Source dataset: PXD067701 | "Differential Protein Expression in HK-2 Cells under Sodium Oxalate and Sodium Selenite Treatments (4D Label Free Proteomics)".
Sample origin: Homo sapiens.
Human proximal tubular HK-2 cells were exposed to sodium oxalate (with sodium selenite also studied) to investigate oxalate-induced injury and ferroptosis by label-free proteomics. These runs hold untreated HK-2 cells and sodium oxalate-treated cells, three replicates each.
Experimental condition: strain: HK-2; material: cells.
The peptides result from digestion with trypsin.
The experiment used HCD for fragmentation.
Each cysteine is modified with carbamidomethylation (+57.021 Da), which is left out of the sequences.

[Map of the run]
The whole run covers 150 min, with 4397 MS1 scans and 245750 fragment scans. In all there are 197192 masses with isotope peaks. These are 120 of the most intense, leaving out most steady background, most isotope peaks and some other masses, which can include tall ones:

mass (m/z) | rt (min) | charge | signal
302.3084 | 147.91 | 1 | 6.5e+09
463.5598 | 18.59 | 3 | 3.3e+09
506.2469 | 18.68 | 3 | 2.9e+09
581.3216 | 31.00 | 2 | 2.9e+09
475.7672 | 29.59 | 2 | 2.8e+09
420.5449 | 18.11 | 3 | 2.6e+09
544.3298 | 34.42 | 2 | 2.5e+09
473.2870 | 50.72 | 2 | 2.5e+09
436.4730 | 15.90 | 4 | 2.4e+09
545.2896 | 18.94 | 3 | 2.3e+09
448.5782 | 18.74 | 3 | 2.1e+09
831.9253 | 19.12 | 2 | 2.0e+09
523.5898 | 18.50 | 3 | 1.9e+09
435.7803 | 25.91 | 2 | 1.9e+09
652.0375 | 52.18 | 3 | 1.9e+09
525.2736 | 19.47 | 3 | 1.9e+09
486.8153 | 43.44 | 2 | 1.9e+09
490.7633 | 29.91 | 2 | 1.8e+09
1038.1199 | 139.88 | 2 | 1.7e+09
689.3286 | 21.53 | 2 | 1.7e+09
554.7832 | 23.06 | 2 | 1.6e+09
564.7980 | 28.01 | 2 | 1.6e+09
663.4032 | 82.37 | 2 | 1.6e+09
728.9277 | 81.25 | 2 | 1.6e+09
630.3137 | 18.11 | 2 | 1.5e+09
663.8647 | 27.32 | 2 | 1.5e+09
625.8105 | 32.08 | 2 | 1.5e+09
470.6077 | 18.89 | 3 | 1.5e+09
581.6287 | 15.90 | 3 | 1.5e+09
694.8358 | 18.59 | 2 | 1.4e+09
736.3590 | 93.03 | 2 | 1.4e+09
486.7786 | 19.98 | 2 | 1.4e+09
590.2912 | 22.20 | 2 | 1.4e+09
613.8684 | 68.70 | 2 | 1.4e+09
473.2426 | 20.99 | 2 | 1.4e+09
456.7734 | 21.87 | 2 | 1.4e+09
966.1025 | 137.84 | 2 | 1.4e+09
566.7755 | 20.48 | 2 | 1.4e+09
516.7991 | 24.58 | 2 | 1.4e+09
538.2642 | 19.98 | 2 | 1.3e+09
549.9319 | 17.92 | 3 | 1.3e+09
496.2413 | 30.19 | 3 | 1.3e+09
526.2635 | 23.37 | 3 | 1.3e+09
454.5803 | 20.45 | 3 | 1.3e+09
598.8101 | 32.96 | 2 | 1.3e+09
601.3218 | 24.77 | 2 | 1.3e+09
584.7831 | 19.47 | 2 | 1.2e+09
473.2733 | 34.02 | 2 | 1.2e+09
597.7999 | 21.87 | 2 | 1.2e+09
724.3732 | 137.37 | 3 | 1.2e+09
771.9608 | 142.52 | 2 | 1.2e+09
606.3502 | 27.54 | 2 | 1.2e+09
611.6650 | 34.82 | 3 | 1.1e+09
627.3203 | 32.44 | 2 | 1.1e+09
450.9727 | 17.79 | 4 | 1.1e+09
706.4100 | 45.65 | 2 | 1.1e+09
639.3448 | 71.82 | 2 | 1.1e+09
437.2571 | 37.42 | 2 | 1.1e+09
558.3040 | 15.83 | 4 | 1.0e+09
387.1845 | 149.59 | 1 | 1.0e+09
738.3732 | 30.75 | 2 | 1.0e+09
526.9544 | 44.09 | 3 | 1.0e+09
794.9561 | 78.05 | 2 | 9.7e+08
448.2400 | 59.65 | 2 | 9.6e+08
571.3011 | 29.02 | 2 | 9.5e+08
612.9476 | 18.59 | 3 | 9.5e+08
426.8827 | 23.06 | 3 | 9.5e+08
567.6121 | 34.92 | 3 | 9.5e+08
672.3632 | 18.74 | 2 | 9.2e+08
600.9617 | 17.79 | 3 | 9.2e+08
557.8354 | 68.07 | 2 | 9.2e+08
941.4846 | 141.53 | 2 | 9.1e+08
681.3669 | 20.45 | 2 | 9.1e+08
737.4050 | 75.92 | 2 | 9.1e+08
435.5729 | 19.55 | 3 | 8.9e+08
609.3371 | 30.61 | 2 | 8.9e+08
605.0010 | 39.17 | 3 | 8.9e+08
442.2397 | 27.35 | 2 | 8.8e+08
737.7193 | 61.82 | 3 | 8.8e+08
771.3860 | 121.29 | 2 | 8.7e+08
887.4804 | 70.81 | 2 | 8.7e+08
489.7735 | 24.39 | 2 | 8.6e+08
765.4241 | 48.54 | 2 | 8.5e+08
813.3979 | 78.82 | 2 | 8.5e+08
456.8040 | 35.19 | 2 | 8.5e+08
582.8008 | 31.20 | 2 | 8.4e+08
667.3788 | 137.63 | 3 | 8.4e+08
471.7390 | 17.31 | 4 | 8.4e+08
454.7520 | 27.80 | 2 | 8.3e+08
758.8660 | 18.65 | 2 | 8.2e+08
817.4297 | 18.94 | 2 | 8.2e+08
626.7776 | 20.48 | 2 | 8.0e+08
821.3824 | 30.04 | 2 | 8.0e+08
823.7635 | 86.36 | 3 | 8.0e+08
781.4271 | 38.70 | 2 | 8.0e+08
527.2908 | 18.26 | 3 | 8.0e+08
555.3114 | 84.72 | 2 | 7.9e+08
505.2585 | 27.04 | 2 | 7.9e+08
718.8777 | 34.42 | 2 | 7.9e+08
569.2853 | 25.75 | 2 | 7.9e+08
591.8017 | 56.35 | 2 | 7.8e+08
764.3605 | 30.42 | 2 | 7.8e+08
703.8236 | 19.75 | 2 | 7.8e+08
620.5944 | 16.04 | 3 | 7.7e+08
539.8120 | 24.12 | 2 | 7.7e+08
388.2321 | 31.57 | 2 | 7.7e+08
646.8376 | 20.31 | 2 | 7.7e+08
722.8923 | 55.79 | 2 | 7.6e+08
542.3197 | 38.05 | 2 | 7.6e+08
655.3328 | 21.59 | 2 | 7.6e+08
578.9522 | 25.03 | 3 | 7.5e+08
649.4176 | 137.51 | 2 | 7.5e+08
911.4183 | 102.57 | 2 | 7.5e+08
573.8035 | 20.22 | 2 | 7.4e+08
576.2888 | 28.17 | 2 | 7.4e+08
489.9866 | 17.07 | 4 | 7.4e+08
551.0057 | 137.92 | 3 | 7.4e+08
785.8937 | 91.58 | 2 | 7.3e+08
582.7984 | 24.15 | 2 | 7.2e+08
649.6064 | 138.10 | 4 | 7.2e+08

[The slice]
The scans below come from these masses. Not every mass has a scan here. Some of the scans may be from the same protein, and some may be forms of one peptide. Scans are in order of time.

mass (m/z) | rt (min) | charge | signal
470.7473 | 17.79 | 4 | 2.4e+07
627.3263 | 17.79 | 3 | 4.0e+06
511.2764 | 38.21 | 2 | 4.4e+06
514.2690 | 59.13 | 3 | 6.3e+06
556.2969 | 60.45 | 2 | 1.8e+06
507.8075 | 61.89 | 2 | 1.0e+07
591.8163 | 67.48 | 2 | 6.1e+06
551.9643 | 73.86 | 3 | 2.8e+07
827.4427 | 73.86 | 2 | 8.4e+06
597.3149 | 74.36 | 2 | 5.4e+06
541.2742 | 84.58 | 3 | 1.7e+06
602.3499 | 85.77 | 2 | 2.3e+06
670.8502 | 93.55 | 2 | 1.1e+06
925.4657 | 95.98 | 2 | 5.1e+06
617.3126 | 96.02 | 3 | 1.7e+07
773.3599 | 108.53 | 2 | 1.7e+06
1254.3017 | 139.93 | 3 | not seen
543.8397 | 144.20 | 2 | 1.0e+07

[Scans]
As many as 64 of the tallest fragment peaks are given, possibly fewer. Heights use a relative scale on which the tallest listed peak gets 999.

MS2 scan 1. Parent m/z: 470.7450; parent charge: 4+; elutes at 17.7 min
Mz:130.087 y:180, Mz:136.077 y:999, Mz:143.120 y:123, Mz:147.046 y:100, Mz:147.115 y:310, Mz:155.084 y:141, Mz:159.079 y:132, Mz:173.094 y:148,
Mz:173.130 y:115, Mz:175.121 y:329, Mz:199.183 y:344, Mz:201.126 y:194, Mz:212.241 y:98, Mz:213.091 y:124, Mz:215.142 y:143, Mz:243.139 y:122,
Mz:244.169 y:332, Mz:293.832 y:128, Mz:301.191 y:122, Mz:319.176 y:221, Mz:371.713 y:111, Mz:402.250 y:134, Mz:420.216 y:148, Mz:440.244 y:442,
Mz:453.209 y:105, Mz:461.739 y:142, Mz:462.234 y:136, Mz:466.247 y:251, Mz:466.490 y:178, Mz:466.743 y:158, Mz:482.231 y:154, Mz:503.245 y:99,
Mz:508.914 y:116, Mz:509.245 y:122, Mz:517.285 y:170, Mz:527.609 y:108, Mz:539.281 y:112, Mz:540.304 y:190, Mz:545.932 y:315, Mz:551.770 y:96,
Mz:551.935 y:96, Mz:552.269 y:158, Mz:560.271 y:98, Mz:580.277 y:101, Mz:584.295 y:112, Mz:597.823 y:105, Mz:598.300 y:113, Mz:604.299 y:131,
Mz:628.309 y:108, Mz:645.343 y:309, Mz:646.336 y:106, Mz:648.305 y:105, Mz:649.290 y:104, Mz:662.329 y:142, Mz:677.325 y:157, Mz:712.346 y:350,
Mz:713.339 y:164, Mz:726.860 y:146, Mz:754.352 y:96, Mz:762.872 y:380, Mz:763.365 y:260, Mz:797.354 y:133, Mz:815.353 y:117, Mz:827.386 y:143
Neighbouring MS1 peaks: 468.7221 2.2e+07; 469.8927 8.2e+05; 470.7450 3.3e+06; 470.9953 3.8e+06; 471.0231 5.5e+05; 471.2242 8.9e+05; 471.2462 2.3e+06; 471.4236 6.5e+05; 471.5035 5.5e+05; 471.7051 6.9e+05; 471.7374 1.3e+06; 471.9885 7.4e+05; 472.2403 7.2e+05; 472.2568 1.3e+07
Candidates:
1) LLETTDRPDGHQN[Deamidated]NLR (95%)
From: Importin subunit beta-1 (KPNB1, Q14974)
Fragment matches: 175.121 (y1); 199.183 (a2); 402.250 (y3); 420.216 (y7^2); 466.247 (p-H2O^4); 466.490 (p-NH3^4); 466.743 (p-NH3^4 isotope); 508.914 (y13^3); 509.245 (y13^3 isotope); 517.285 (y4); 540.304 (b5-H2O); 551.935 (y14^3); 552.269 (y14^3 isotope); 604.299 (y10^2); 628.309 (y5-NH3); 645.343 (y5); 712.346 (y12^2); 754.352 (y13-NH3^2); 762.872 (y13^2); 827.386 (y14^2)

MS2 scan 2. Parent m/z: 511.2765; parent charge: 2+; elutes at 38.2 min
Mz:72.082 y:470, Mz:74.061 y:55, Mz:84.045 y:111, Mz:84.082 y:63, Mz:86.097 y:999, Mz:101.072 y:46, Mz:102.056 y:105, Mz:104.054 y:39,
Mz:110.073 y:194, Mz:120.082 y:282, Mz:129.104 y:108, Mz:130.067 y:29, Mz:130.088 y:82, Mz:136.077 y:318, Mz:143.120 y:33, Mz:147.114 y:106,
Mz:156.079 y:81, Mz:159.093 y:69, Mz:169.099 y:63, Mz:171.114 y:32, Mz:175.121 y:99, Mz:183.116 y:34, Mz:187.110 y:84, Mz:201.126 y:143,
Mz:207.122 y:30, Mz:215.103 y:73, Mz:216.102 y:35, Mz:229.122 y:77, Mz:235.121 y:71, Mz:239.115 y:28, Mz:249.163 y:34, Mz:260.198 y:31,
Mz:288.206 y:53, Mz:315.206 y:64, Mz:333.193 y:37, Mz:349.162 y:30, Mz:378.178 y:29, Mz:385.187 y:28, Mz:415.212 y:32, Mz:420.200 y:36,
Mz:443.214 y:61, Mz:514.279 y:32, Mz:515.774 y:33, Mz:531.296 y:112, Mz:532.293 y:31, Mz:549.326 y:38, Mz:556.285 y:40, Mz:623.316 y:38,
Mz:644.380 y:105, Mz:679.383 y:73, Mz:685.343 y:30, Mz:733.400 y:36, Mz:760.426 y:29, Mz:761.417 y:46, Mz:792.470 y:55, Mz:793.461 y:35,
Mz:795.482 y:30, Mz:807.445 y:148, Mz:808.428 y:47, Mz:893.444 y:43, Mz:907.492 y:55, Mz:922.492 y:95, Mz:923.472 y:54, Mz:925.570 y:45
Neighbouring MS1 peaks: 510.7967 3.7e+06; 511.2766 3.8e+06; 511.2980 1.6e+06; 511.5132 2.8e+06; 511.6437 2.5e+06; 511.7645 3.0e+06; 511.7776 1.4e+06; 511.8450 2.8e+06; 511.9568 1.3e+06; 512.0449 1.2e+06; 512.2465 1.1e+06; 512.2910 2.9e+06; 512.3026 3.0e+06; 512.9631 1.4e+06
Candidates:
1) VDYLNELR (65%)
From: Importin subunit beta-1 (KPNB1, Q14974), if the peptide is right
Fragment matches: 72.082 (immonium V); 84.045 (immonium E-H2O); 86.097 (immonium L/I); 102.056 (immonium E); 136.077 (immonium Y); 175.121 (y1); 187.110 (a2); 215.103 (b2); 288.206 (y2); 531.296 (y4); 644.380 (y5); 807.445 (y6)

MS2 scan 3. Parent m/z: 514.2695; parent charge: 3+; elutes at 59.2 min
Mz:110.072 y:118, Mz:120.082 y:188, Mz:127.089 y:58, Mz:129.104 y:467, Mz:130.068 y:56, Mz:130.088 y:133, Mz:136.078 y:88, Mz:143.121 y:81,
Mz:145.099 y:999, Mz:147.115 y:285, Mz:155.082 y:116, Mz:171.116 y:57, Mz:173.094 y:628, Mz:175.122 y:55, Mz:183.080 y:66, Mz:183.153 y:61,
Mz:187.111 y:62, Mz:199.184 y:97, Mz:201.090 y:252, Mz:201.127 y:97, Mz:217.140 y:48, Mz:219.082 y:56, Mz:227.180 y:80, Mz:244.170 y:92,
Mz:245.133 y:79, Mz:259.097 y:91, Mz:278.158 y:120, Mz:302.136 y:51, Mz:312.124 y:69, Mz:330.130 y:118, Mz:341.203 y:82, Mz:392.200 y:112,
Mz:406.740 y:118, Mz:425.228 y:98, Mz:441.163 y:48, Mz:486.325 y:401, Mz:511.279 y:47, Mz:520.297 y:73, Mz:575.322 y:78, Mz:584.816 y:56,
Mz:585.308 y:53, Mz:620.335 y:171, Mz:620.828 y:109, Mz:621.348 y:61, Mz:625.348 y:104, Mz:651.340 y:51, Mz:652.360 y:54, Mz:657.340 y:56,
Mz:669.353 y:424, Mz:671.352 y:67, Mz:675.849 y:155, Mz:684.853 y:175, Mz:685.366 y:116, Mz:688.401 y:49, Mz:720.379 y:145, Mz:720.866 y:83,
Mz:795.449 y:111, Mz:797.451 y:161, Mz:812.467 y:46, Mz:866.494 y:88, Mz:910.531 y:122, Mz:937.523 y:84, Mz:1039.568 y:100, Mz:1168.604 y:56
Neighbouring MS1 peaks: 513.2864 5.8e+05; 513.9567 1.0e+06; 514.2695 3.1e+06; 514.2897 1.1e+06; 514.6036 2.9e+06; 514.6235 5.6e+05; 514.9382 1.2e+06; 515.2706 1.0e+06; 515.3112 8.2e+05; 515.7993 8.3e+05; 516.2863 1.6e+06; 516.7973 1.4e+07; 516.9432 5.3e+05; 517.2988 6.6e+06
Candidates:
1) TAEAEELKPFFMK (99%)
From: Sterol O-acyltransferase 1 (SOAT1, P35610)
Fragment matches: 120.082 (immonium F); 129.104 (y1-H2O); 130.088 (y1-NH3); 145.099 (a2); 147.115 (y1); 155.082 (b2-H2O); 173.094 (b2); 183.080 (AE-H2O internal); 201.090 (AE internal); 245.133 (PF internal); 259.097 (EE internal); 278.158 (y2); 302.136 (b3); 392.200 (PFF internal); 425.228 (y3); 520.297 (y8^2); 584.816 (y9^2); 620.335 (y10^2); 669.353 (y5); 675.849 (y11-H2O^2); 684.853 (y11^2); 720.379 (y12^2); 797.451 (y6); 910.531 (y7); 1039.568 (y8)

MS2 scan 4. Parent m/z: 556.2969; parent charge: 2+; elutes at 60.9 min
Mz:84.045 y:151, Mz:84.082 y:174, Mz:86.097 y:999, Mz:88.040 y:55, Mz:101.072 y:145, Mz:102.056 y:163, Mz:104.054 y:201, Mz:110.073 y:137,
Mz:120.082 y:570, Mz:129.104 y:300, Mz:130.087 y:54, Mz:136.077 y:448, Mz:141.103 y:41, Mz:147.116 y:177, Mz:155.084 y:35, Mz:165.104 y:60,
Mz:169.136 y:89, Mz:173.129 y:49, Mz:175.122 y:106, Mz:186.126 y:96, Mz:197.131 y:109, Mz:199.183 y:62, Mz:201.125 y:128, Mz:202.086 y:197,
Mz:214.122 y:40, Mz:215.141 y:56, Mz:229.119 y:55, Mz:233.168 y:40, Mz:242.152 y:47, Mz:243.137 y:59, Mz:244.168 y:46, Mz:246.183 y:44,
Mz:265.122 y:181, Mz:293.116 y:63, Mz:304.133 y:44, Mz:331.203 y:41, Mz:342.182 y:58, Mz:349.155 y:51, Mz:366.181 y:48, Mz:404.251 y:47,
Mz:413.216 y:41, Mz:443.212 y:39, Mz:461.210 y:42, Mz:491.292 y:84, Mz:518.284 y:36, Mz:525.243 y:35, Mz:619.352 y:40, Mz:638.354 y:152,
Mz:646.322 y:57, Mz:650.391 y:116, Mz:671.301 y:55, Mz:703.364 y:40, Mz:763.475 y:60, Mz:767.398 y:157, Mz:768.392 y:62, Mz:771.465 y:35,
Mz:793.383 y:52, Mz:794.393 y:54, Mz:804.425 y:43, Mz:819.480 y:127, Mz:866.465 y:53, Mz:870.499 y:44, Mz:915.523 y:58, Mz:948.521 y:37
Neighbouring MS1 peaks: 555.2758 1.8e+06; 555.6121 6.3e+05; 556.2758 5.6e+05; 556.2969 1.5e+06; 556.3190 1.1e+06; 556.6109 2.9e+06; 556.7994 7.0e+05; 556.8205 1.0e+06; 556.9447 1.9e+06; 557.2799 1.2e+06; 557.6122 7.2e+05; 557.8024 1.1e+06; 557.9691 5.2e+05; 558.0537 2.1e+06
Candidates:
1) YESLMEIVK (60%)
From: Importin subunit beta-1 (KPNB1, Q14974), if the peptide is right
Fragment matches: 84.045 (immonium E-H2O); 84.082 (immonium K-NH3); 86.097 (immonium L/I); 102.056 (immonium E); 104.054 (immonium M); 129.104 (y1-H2O); 130.087 (y1-NH3); 136.077 (immonium Y); 147.116 (y1); 246.183 (y2); 265.122 (a2); 293.116 (b2); 461.210 (ESLM internal); 619.352 (y5); 819.480 (y7); 948.521 (y8)

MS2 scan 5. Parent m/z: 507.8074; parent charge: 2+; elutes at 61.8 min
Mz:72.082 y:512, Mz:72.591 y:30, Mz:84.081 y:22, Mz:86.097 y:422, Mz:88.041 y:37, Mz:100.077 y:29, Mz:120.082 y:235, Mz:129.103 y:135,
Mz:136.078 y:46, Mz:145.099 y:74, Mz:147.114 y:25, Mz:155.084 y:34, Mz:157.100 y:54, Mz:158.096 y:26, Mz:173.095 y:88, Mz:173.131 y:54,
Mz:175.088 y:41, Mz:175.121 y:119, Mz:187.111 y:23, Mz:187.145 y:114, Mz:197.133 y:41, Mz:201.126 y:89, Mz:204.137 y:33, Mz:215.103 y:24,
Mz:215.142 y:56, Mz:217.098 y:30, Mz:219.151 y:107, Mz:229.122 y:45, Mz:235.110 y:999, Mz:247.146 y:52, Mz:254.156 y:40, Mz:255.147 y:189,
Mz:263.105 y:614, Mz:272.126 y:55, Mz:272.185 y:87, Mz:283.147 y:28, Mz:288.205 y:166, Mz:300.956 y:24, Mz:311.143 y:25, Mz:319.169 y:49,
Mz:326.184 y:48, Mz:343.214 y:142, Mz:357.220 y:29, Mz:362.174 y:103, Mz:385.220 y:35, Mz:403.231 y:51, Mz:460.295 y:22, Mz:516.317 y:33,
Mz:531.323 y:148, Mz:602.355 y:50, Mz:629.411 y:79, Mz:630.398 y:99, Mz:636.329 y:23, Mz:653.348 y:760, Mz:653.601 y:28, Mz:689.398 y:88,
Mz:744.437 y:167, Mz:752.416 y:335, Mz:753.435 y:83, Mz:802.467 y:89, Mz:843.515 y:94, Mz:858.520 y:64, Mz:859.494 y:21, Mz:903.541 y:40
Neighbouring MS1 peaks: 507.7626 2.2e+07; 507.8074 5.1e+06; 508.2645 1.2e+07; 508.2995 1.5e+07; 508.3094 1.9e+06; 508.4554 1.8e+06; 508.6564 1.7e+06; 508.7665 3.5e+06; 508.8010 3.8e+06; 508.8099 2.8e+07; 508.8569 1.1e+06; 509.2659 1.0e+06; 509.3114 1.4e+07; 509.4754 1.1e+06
Candidates:
1) VDGVIATAIR (98%)
From: RNA polymerase II-associated protein 1 (RPAP1, Q9BWH6)
Fragment matches: 72.082 (immonium V); 86.097 (immonium L/I); 88.041 (immonium D); 158.096 (y1-NH3); 175.121 (y1); 187.111 (a2); 215.103 (b2); 272.126 (b3); 288.205 (y2); 460.295 (y4); 531.323 (y5)

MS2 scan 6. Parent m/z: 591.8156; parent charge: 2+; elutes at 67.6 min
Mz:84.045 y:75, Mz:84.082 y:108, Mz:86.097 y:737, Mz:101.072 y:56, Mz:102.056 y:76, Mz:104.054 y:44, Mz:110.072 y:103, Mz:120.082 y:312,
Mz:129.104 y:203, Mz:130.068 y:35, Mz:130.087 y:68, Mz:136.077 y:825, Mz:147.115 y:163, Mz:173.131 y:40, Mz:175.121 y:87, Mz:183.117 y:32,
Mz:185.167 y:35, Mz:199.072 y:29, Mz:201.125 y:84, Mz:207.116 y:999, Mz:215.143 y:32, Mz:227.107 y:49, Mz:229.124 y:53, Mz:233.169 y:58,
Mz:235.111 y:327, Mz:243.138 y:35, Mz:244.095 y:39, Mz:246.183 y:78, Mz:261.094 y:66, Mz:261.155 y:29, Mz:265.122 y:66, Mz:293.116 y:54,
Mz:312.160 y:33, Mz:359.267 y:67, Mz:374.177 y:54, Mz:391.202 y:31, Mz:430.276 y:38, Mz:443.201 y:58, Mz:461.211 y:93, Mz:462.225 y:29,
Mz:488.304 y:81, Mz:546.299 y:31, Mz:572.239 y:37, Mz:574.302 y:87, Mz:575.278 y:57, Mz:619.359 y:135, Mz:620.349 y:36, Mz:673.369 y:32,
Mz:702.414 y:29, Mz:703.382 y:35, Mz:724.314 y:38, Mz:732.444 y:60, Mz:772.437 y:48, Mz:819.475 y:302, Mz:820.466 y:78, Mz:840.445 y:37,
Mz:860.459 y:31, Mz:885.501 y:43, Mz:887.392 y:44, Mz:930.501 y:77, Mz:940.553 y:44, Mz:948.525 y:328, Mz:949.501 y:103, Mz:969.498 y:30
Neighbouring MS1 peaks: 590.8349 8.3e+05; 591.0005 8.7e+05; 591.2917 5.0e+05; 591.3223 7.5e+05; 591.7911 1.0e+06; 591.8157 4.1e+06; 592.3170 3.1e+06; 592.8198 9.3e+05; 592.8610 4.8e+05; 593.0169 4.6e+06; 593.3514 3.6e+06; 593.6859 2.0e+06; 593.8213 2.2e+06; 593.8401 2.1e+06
Candidates:
1) AYESLMEIVK (99%)
From: Importin subunit beta-1 (KPNB1, Q14974)
Fragment matches: 84.045 (immonium E-H2O); 84.082 (immonium K-NH3); 86.097 (immonium L/I); 102.056 (immonium E); 104.054 (immonium M); 129.104 (y1-H2O); 130.087 (y1-NH3); 136.077 (immonium Y); 147.115 (y1); 173.131 (SL-CO internal); 183.117 (SL-H2O internal); 201.125 (SL internal); 207.116 (a2); 215.143 (EI-CO internal); 235.111 (b2); 243.138 (EI internal); 246.183 (y2); 261.094 (ME internal); 265.122 (YE-CO internal); 293.116 (YE internal); 359.267 (y3); 374.177 (LME internal); 461.211 (ESLM internal); 488.304 (y4); 619.359 (y5); 732.444 (y6); 819.475 (y7); 930.501 (y8-H2O); 948.525 (y8)

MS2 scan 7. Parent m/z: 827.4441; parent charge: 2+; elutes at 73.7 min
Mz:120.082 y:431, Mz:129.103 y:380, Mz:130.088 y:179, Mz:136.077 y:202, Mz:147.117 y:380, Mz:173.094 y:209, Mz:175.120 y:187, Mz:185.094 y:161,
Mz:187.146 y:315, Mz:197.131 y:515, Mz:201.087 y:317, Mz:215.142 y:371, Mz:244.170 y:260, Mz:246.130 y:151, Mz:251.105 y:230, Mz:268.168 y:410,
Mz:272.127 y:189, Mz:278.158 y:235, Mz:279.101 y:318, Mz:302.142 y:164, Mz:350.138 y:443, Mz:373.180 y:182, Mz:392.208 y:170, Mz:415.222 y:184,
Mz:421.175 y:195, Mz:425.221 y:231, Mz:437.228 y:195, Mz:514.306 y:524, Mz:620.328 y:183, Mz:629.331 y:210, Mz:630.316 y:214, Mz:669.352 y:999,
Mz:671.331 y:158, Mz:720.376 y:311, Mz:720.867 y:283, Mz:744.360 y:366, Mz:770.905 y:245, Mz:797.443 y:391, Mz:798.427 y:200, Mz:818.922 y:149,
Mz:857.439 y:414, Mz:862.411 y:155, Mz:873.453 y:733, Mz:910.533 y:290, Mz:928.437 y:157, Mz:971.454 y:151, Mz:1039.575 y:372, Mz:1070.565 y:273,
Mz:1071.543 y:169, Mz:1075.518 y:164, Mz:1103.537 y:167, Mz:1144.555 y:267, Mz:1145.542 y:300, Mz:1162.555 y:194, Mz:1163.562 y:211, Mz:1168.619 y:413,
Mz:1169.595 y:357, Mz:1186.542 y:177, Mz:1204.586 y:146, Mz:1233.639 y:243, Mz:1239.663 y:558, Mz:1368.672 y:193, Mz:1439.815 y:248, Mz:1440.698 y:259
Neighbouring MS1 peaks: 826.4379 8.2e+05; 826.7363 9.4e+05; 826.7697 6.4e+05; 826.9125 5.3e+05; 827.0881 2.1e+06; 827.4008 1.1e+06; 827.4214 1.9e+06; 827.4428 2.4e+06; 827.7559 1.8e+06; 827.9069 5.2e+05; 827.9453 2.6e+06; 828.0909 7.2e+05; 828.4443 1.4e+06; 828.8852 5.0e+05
Relative to scan 3, the neutral mass is about 113.09 Da heavier. The peaks in common include that scan's y2, y3, y5, y6, y7, y8, y10^2 and y12^2. Moved by the same mass: scan 3's b3 to 415.222 (b4 here).
Candidates:
1) LTAEAEELKPFFMK (99%)
From: Sterol O-acyltransferase 1 (SOAT1, P35610)
Fragment matches: 120.082 (immonium F); 129.103 (y1-H2O); 130.088 (y1-NH3); 147.117 (y1); 187.146 (a2); 197.131 (b2-H2O); 215.142 (b2); 268.168 (b3-H2O); 272.127 (AEA internal); 278.158 (y2); 415.222 (b4); 425.221 (y3); 620.328 (y10^2); 669.352 (y5); 720.376 (y12^2); 744.360 (b7); 770.905 (y13^2); 797.443 (y6); 818.922 (p-NH3^2); 857.439 (b8); 910.533 (y7); 1039.575 (y8); 1168.619 (y9); 1239.663 (y10)
Probably co-isolated: DYAAYNVLDDPELR, charge 2, m/z 827.40; its peaks: 175.120 (y1); 279.101 (b2); 350.138 (b3); 421.175 (b4); 514.306 (y4); 629.331 (y5); 1070.565 (y9)

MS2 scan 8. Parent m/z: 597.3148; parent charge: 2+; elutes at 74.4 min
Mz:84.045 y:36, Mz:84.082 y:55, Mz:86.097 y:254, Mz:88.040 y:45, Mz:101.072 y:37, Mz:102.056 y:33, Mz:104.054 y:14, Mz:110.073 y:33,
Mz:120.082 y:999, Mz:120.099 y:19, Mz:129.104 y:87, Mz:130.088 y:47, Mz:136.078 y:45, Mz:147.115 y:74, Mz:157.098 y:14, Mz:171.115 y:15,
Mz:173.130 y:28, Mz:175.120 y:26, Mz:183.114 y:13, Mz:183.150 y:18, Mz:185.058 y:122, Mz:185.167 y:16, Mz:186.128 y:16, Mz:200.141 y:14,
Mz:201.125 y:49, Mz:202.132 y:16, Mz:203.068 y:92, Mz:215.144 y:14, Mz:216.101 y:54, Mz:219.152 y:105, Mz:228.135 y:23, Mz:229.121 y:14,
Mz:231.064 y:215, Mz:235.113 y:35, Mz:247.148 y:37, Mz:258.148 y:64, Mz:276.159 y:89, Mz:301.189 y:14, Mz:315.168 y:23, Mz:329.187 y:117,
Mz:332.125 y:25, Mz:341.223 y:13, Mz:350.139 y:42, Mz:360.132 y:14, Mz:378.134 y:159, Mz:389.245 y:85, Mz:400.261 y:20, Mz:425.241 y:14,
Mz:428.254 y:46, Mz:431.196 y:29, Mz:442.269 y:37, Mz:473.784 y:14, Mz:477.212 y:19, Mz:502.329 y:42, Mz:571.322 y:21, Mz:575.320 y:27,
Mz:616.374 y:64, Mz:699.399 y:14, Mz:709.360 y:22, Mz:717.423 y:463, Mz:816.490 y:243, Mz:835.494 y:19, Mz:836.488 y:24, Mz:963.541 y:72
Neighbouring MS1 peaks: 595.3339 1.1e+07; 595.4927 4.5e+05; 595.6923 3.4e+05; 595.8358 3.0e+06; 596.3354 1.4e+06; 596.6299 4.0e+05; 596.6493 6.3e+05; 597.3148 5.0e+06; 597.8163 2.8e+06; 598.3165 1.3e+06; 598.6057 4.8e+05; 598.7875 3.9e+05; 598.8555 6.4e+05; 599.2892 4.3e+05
Candidates:
1) DDFVTNLIEK (99%)
From: Sterol O-acyltransferase 1 (SOAT1, P35610)
Fragment matches: 84.045 (immonium E-H2O); 84.082 (immonium K-NH3); 86.097 (immonium L/I); 88.040 (a1); 102.056 (immonium E); 120.082 (immonium F); 129.104 (y1-H2O); 130.088 (y1-NH3); 147.115 (y1); 173.130 (VT-CO internal); 183.114 (VT-H2O internal); 200.141 (NL-CO internal); 201.125 (VT internal); 203.068 (a2); 216.101 (TN internal); 219.152 (FV-CO internal); 228.135 (NL internal); 231.064 (b2); 247.148 (FV internal); 258.148 (y2-H2O); 276.159 (y2); 315.168 (VTN internal); 329.187 (TNL internal); 341.223 (NLI internal); 350.139 (a3); 378.134 (b3); 389.245 (y3); 428.254 (VTNL internal); 442.269 (TNLI internal); 502.329 (y4); 616.374 (y5); 717.423 (y6); 816.490 (y7)

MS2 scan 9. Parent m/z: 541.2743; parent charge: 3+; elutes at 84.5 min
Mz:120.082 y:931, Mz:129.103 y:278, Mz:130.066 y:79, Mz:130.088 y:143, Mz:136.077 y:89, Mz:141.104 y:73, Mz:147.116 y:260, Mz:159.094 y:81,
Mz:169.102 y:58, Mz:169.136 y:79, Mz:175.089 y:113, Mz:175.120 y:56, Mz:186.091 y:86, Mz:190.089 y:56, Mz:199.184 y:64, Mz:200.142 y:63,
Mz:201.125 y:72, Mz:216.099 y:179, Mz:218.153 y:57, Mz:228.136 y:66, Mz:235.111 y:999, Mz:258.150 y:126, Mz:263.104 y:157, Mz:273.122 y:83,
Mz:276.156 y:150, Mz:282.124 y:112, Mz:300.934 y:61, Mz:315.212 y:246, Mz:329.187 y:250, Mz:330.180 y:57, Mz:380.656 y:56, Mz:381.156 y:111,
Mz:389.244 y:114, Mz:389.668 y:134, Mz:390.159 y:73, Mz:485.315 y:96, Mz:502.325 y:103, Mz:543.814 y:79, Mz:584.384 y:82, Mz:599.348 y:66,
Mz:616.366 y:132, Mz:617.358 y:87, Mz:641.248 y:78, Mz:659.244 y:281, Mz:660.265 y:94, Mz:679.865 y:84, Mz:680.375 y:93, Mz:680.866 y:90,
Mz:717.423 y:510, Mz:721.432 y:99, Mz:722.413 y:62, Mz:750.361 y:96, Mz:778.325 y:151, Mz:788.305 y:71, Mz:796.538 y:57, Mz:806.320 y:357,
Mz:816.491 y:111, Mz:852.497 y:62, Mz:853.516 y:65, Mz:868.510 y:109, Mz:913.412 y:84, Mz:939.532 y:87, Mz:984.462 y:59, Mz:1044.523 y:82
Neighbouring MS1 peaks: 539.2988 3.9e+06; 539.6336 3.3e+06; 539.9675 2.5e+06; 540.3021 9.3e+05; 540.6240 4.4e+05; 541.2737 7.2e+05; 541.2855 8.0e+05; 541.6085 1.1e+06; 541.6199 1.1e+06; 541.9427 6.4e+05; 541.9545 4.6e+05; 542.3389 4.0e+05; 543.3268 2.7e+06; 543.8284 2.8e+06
Compared with scan 8, the neutral mass is about 428.19 Da heavier. Shared peaks include scan 8's y1, y2, y3, y4, y5, y6 and y7. Moved by the same mass: scan 8's b2 to 659.244 (b6 here), b3 to 806.320 (b7 here).
Candidates:
1) GSHFDDFVTNLIEK (99%)
From: Sterol O-acyltransferase 1 (SOAT1, P35610)
Fragment matches: 120.082 (immonium F); 129.103 (y1-H2O); 130.066 (y2-NH3^2); 130.088 (y1-NH3); 147.116 (y1); 258.150 (y2-H2O); 276.156 (y2); 282.124 (b3); 329.187 (TNL internal); 389.244 (y3); 502.325 (y4); 599.348 (y5-NH3); 616.366 (y5); 641.248 (b6-H2O); 659.244 (b6); 717.423 (y6); 778.325 (a7); 788.305 (b7-H2O); 806.320 (b7); 816.491 (y7)

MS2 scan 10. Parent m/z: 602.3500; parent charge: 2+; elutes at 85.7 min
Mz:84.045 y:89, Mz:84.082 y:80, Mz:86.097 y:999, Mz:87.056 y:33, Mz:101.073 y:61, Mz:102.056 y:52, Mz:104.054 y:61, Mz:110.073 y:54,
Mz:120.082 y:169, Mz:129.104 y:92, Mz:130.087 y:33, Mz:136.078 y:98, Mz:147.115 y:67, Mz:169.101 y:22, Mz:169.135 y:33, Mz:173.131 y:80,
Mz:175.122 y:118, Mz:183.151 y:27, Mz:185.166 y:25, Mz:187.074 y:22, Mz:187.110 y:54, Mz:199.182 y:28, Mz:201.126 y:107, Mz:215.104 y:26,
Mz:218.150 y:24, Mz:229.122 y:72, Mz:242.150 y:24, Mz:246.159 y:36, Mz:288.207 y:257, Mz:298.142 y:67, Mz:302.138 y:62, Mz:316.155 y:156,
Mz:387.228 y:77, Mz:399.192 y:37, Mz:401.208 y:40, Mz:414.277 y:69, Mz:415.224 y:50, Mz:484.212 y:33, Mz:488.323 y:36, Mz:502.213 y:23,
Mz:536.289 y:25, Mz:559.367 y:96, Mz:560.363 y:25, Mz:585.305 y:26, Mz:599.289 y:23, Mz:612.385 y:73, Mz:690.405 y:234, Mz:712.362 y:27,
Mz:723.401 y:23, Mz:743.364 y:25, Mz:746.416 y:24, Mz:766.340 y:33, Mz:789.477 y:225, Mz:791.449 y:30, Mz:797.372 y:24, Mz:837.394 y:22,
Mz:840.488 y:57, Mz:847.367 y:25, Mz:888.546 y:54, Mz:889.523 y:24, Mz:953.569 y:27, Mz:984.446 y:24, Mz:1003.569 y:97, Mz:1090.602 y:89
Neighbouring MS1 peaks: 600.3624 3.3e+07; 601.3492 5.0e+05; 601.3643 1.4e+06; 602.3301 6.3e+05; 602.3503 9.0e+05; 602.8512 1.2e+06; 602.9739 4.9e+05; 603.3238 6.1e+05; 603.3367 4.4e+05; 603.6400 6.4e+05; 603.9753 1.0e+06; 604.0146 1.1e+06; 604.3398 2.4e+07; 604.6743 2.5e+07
Candidates:
1) ISDVVMASLLR (99%)
From: Importin subunit beta-1 (KPNB1, Q14974)
Fragment matches: 86.097 (immonium L/I); 104.054 (immonium M); 173.131 (a2); 175.122 (y1); 187.110 (DV-CO internal); 201.126 (b2); 215.104 (DV internal); 288.207 (y2); 298.142 (b3-H2O); 302.138 (SDV internal); 316.155 (b3); 387.228 (a4); 401.208 (SDVV internal); 415.224 (b4); 488.323 (y4); 559.367 (y5); 690.405 (y6); 789.477 (y7); 888.546 (y8); 1003.569 (y9); 1090.602 (y10)

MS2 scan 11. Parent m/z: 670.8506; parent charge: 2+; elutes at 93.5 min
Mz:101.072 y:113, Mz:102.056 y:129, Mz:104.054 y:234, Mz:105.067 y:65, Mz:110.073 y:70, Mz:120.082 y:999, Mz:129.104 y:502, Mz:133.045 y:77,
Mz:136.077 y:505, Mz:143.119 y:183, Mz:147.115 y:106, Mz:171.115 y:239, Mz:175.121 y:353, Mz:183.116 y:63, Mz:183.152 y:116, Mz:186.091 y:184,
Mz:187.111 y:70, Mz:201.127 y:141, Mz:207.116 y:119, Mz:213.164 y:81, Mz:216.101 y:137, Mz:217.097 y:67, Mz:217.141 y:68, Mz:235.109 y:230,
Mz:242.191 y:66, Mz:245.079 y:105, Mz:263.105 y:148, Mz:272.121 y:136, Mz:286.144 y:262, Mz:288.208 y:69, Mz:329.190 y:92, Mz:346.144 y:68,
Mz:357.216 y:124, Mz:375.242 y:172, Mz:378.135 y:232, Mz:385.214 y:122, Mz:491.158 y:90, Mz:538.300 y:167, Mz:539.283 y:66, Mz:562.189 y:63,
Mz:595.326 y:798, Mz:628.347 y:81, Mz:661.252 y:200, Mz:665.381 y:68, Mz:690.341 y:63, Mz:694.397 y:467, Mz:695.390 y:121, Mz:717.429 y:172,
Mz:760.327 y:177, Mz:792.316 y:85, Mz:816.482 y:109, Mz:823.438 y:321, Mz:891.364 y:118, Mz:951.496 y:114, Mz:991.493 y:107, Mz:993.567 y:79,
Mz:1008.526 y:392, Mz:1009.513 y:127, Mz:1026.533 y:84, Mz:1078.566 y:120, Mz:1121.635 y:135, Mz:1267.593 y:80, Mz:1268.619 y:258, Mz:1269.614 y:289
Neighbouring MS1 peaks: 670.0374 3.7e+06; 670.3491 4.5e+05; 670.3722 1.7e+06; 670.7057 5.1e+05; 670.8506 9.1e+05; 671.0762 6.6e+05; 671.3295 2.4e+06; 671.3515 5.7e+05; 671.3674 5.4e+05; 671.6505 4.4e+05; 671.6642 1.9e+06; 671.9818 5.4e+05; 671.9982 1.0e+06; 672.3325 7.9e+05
Candidates:
1) FDDFVTNLIEK (40%)
From: Sterol O-acyltransferase 1 (SOAT1, P35610), if the peptide is right
Fragment matches: 102.056 (immonium E); 120.082 (immonium F); 129.104 (y1-H2O); 147.115 (y1); 235.109 (a2); 263.105 (b2); 378.135 (b3); 717.429 (y6); 816.482 (y7); 1078.566 (y9)

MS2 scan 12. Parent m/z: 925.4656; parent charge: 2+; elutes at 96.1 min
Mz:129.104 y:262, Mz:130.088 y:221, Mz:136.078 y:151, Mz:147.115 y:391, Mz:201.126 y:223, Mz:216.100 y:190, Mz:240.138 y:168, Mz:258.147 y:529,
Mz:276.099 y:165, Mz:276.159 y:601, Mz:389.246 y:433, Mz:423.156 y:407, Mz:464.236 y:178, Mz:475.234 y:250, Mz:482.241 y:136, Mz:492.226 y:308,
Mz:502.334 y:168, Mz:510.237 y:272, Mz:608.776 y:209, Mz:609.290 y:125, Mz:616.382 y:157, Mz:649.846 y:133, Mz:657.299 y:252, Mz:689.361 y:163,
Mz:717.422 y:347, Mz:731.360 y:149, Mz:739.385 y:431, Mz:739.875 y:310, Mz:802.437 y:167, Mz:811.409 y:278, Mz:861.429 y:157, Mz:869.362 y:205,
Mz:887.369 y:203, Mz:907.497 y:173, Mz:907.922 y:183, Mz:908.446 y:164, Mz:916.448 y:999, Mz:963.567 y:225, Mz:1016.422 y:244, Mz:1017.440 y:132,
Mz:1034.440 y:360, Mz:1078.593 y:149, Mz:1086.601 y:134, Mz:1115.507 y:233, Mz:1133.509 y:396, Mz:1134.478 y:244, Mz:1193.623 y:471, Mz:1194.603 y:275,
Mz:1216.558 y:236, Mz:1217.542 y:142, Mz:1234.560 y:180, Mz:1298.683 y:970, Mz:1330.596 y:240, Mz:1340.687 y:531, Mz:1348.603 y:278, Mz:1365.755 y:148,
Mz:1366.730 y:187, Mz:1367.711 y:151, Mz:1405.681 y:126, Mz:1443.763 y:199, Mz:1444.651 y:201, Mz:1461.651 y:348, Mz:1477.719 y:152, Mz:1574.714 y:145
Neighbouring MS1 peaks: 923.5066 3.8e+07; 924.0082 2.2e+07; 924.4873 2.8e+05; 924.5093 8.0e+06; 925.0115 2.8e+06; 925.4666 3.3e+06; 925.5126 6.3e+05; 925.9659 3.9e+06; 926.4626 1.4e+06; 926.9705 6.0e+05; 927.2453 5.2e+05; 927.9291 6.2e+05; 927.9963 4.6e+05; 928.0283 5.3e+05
Compared with scan 9, the neutral mass is about 228.12 Da heavier. Shared peaks include that scan's y1, y2, y3, y4 and y6. Shifted by that mass: scan 9's b3 to 510.237 (b5 here), b6 to 887.369 (b8 here), b7 to 1034.440 (b9 here).
Candidates:
1) EVGSHFDDFVTNLIEK (99%)
From: Sterol O-acyltransferase 1 (SOAT1, P35610)
Fragment matches: 129.104 (y1-H2O); 130.088 (y1-NH3); 147.115 (y1); 201.126 (a2); 216.100 (TN internal); 258.147 (a3); 276.159 (y2); 389.246 (y3); 482.241 (a5); 492.226 (b5-H2O); 502.334 (y4); 510.237 (b5); 608.776 (b11-H2O^2); 616.382 (y5); 717.422 (y6); 739.385 (y12^2); 811.409 (y14^2); 869.362 (b8-H2O); 887.369 (b8); 963.567 (y8); 1016.422 (b9-H2O); 1034.440 (b9); 1078.593 (y9); 1115.507 (b10-H2O); 1133.509 (b10); 1193.623 (y10); 1216.558 (b11-H2O); 1234.560 (b11); 1330.596 (b12-H2O); 1340.687 (y11); 1348.603 (b12); 1444.651 (b13-NH3)

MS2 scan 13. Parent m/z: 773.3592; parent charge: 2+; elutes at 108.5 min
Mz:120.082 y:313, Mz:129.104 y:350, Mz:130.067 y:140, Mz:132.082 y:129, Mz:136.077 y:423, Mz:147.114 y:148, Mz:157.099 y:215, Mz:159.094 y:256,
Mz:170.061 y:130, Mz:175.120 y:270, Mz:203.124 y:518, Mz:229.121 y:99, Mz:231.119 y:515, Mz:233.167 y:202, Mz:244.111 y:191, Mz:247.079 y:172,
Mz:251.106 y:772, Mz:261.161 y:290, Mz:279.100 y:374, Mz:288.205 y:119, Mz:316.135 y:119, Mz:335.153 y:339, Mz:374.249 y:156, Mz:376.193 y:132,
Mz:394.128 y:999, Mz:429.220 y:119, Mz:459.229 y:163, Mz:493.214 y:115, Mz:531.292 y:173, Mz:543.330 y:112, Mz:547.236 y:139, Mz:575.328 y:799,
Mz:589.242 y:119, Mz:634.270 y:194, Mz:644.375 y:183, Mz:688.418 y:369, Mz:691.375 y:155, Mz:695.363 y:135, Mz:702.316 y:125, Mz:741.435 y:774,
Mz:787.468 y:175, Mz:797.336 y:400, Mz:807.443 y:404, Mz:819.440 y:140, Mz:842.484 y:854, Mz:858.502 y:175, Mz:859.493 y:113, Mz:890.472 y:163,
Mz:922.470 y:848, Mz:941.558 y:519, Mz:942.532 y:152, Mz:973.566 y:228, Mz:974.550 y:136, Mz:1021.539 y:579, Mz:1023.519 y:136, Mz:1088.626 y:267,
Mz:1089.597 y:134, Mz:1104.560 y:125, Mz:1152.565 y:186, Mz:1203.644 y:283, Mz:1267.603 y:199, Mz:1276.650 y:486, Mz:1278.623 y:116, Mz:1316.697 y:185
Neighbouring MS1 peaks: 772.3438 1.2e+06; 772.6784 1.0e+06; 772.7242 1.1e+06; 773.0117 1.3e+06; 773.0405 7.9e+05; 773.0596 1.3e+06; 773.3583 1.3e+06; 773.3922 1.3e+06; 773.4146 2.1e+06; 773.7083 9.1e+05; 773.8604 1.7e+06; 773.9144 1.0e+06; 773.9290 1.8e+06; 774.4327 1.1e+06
Candidates:
1) DYDMVDYLNELR (99%)
From: Importin subunit beta-1 (KPNB1, Q14974)
Fragment matches: 136.077 (immonium Y); 175.120 (y1); 251.106 (a2); 279.100 (b2); 288.205 (y2); 394.128 (b3); 531.292 (y4); 644.375 (y5); 807.443 (y6); 922.470 (y7); 1021.539 (y8); 1267.603 (y10)

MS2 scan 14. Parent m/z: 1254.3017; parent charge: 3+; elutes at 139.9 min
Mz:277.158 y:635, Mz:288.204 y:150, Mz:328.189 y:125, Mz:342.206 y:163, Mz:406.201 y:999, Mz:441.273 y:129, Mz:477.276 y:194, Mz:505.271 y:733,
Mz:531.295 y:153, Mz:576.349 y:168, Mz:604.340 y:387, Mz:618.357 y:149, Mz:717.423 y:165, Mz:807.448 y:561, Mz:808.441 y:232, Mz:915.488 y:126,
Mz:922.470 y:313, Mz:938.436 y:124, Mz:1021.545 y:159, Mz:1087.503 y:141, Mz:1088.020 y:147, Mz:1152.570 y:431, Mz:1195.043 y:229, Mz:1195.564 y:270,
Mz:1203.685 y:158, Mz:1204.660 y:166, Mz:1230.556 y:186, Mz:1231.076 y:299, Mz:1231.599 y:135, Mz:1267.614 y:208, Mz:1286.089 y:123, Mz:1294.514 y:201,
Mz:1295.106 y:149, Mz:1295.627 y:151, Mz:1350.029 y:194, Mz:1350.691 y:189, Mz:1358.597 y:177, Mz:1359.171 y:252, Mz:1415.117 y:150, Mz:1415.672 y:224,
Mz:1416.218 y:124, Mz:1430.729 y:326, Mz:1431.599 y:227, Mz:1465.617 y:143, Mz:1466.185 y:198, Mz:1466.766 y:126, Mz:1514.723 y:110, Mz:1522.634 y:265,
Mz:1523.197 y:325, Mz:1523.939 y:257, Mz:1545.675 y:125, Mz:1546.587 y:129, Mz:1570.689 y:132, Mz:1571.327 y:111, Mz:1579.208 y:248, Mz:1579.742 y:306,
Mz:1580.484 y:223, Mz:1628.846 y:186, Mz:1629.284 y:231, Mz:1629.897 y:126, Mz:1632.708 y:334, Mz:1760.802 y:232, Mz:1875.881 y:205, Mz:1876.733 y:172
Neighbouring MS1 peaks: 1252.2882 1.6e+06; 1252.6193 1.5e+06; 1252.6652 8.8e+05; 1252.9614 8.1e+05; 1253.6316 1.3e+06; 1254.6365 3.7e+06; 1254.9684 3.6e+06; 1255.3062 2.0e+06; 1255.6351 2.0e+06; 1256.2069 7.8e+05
Compared with scan 13, this peptide measures about 2215.18 Da heavier. The peaks in common include scan 13's y2, y4, y6, y7, y8 and y10.
Candidates:
1) YLEVVLNTLQQASQAQVDKSDYDMVDYLNELR (99%)
From: Importin subunit beta-1 (KPNB1, Q14974)
Fragment matches: 277.158 (b2); 288.204 (y2); 328.189 (EVV internal); 342.206 (LEV internal); 406.201 (b3); 441.273 (LEVV internal); 477.276 (a4); 505.271 (b4); 531.295 (y4); 604.340 (b5); 717.423 (b6); 807.448 (y6); 915.488 (b8-NH3); 922.470 (y7); 938.436 (y15^2); 1021.545 (y8); 1087.503 (y18^2); 1152.570 (y9); 1195.043 (y20^2); 1230.556 (y21^2); 1267.614 (y10); 1286.089 (y22-NH3^2); 1545.675 (y12); 1632.708 (y13); 1760.802 (y14); 1875.881 (y15)

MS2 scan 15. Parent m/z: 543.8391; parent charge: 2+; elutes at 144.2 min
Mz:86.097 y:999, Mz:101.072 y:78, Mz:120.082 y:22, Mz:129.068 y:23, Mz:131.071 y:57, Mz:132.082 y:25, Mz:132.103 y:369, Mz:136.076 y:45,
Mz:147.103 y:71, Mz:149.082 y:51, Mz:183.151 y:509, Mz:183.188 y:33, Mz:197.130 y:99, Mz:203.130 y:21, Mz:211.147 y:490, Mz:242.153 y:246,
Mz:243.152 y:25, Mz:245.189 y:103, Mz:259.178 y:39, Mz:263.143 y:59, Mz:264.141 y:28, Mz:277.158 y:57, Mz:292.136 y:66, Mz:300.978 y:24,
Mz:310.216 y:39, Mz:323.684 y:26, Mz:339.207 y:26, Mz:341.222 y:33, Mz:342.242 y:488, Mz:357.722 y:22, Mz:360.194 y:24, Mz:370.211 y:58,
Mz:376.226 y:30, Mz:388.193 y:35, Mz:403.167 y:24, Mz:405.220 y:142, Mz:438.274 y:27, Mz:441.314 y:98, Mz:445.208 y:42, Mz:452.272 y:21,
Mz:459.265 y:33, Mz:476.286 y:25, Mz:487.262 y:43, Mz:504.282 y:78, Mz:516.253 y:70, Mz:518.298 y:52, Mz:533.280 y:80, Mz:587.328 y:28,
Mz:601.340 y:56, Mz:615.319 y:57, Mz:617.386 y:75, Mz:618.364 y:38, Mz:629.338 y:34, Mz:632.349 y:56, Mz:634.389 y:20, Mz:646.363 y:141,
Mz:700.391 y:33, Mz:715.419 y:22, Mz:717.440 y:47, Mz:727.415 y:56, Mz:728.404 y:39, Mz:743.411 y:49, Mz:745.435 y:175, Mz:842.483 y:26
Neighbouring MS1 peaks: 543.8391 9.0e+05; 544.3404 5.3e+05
Candidates:
1) GALQYLVPIL (99%)
From: Importin subunit beta-1 (KPNB1, Q14974)
Fragment matches: 86.097 (immonium L/I); 101.072 (a2); 129.068 (b2); 132.103 (y1); 136.076 (immonium Y); 183.151 (PI-CO internal); 197.130 (VP internal); 211.147 (PI internal); 242.153 (b3); 245.189 (y2); 277.158 (YL internal); 310.216 (LVP internal); 342.242 (y3); 370.211 (b4); 376.226 (YLV internal); 405.220 (LQY internal); 441.314 (y4); 516.253 (b5-NH3); 533.280 (b5); 618.364 (a6); 629.338 (b6-NH3); 646.363 (b6); 717.440 (a7); 727.415 (b7-H2O); 728.404 (b7-NH3); 745.435 (b7); 842.483 (b8)

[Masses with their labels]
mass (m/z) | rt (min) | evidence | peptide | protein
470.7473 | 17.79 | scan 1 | LLETTDRPDGHQN[Deamidated]NLR | KPNB1
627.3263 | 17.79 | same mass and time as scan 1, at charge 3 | LLETTDRPDGHQN[Deamidated]NLR | KPNB1
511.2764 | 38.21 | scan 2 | VDYLNELR (uncertain) | KPNB1, if the peptide is right
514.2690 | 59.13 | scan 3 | TAEAEELKPFFMK | SOAT1
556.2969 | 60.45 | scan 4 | YESLMEIVK (uncertain) | KPNB1, if the peptide is right
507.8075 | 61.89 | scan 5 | VDGVIATAIR | RPAP1
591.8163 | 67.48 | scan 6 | AYESLMEIVK | KPNB1
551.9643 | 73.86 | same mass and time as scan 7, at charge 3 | LTAEAEELKPFFMK | SOAT1
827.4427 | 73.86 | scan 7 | LTAEAEELKPFFMK | SOAT1
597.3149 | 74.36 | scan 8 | DDFVTNLIEK | SOAT1
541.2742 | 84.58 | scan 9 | GSHFDDFVTNLIEK | SOAT1
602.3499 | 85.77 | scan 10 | ISDVVMASLLR | KPNB1
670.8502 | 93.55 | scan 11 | FDDFVTNLIEK (only a guess) | SOAT1, if the peptide is right
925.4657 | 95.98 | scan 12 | EVGSHFDDFVTNLIEK | SOAT1
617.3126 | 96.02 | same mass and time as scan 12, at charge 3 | EVGSHFDDFVTNLIEK | SOAT1
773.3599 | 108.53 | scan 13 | DYDMVDYLNELR | KPNB1
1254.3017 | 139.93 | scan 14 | YLEVVLNTLQQASQAQVDKSDYDMVDYLNELR | KPNB1
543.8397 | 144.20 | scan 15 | GALQYLVPIL | KPNB1

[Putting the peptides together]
- Scans 1, 6, 10, 13, 14 and 15: 6 peptides of Importin subunit beta-1 (KPNB1, Q14974). These scans cover residues 317-326, 510-525, 528-537, 603-613 and 731-762 of its 876 residues. Scans 2 and 4 may belong here too.
- Scans 3, 7, 8, 9 and 12: 5 peptides of Sterol O-acyltransferase 1 (SOAT1, P35610). These scans cover residues 54-83 of its 550 residues. Scan 11 may belong here too.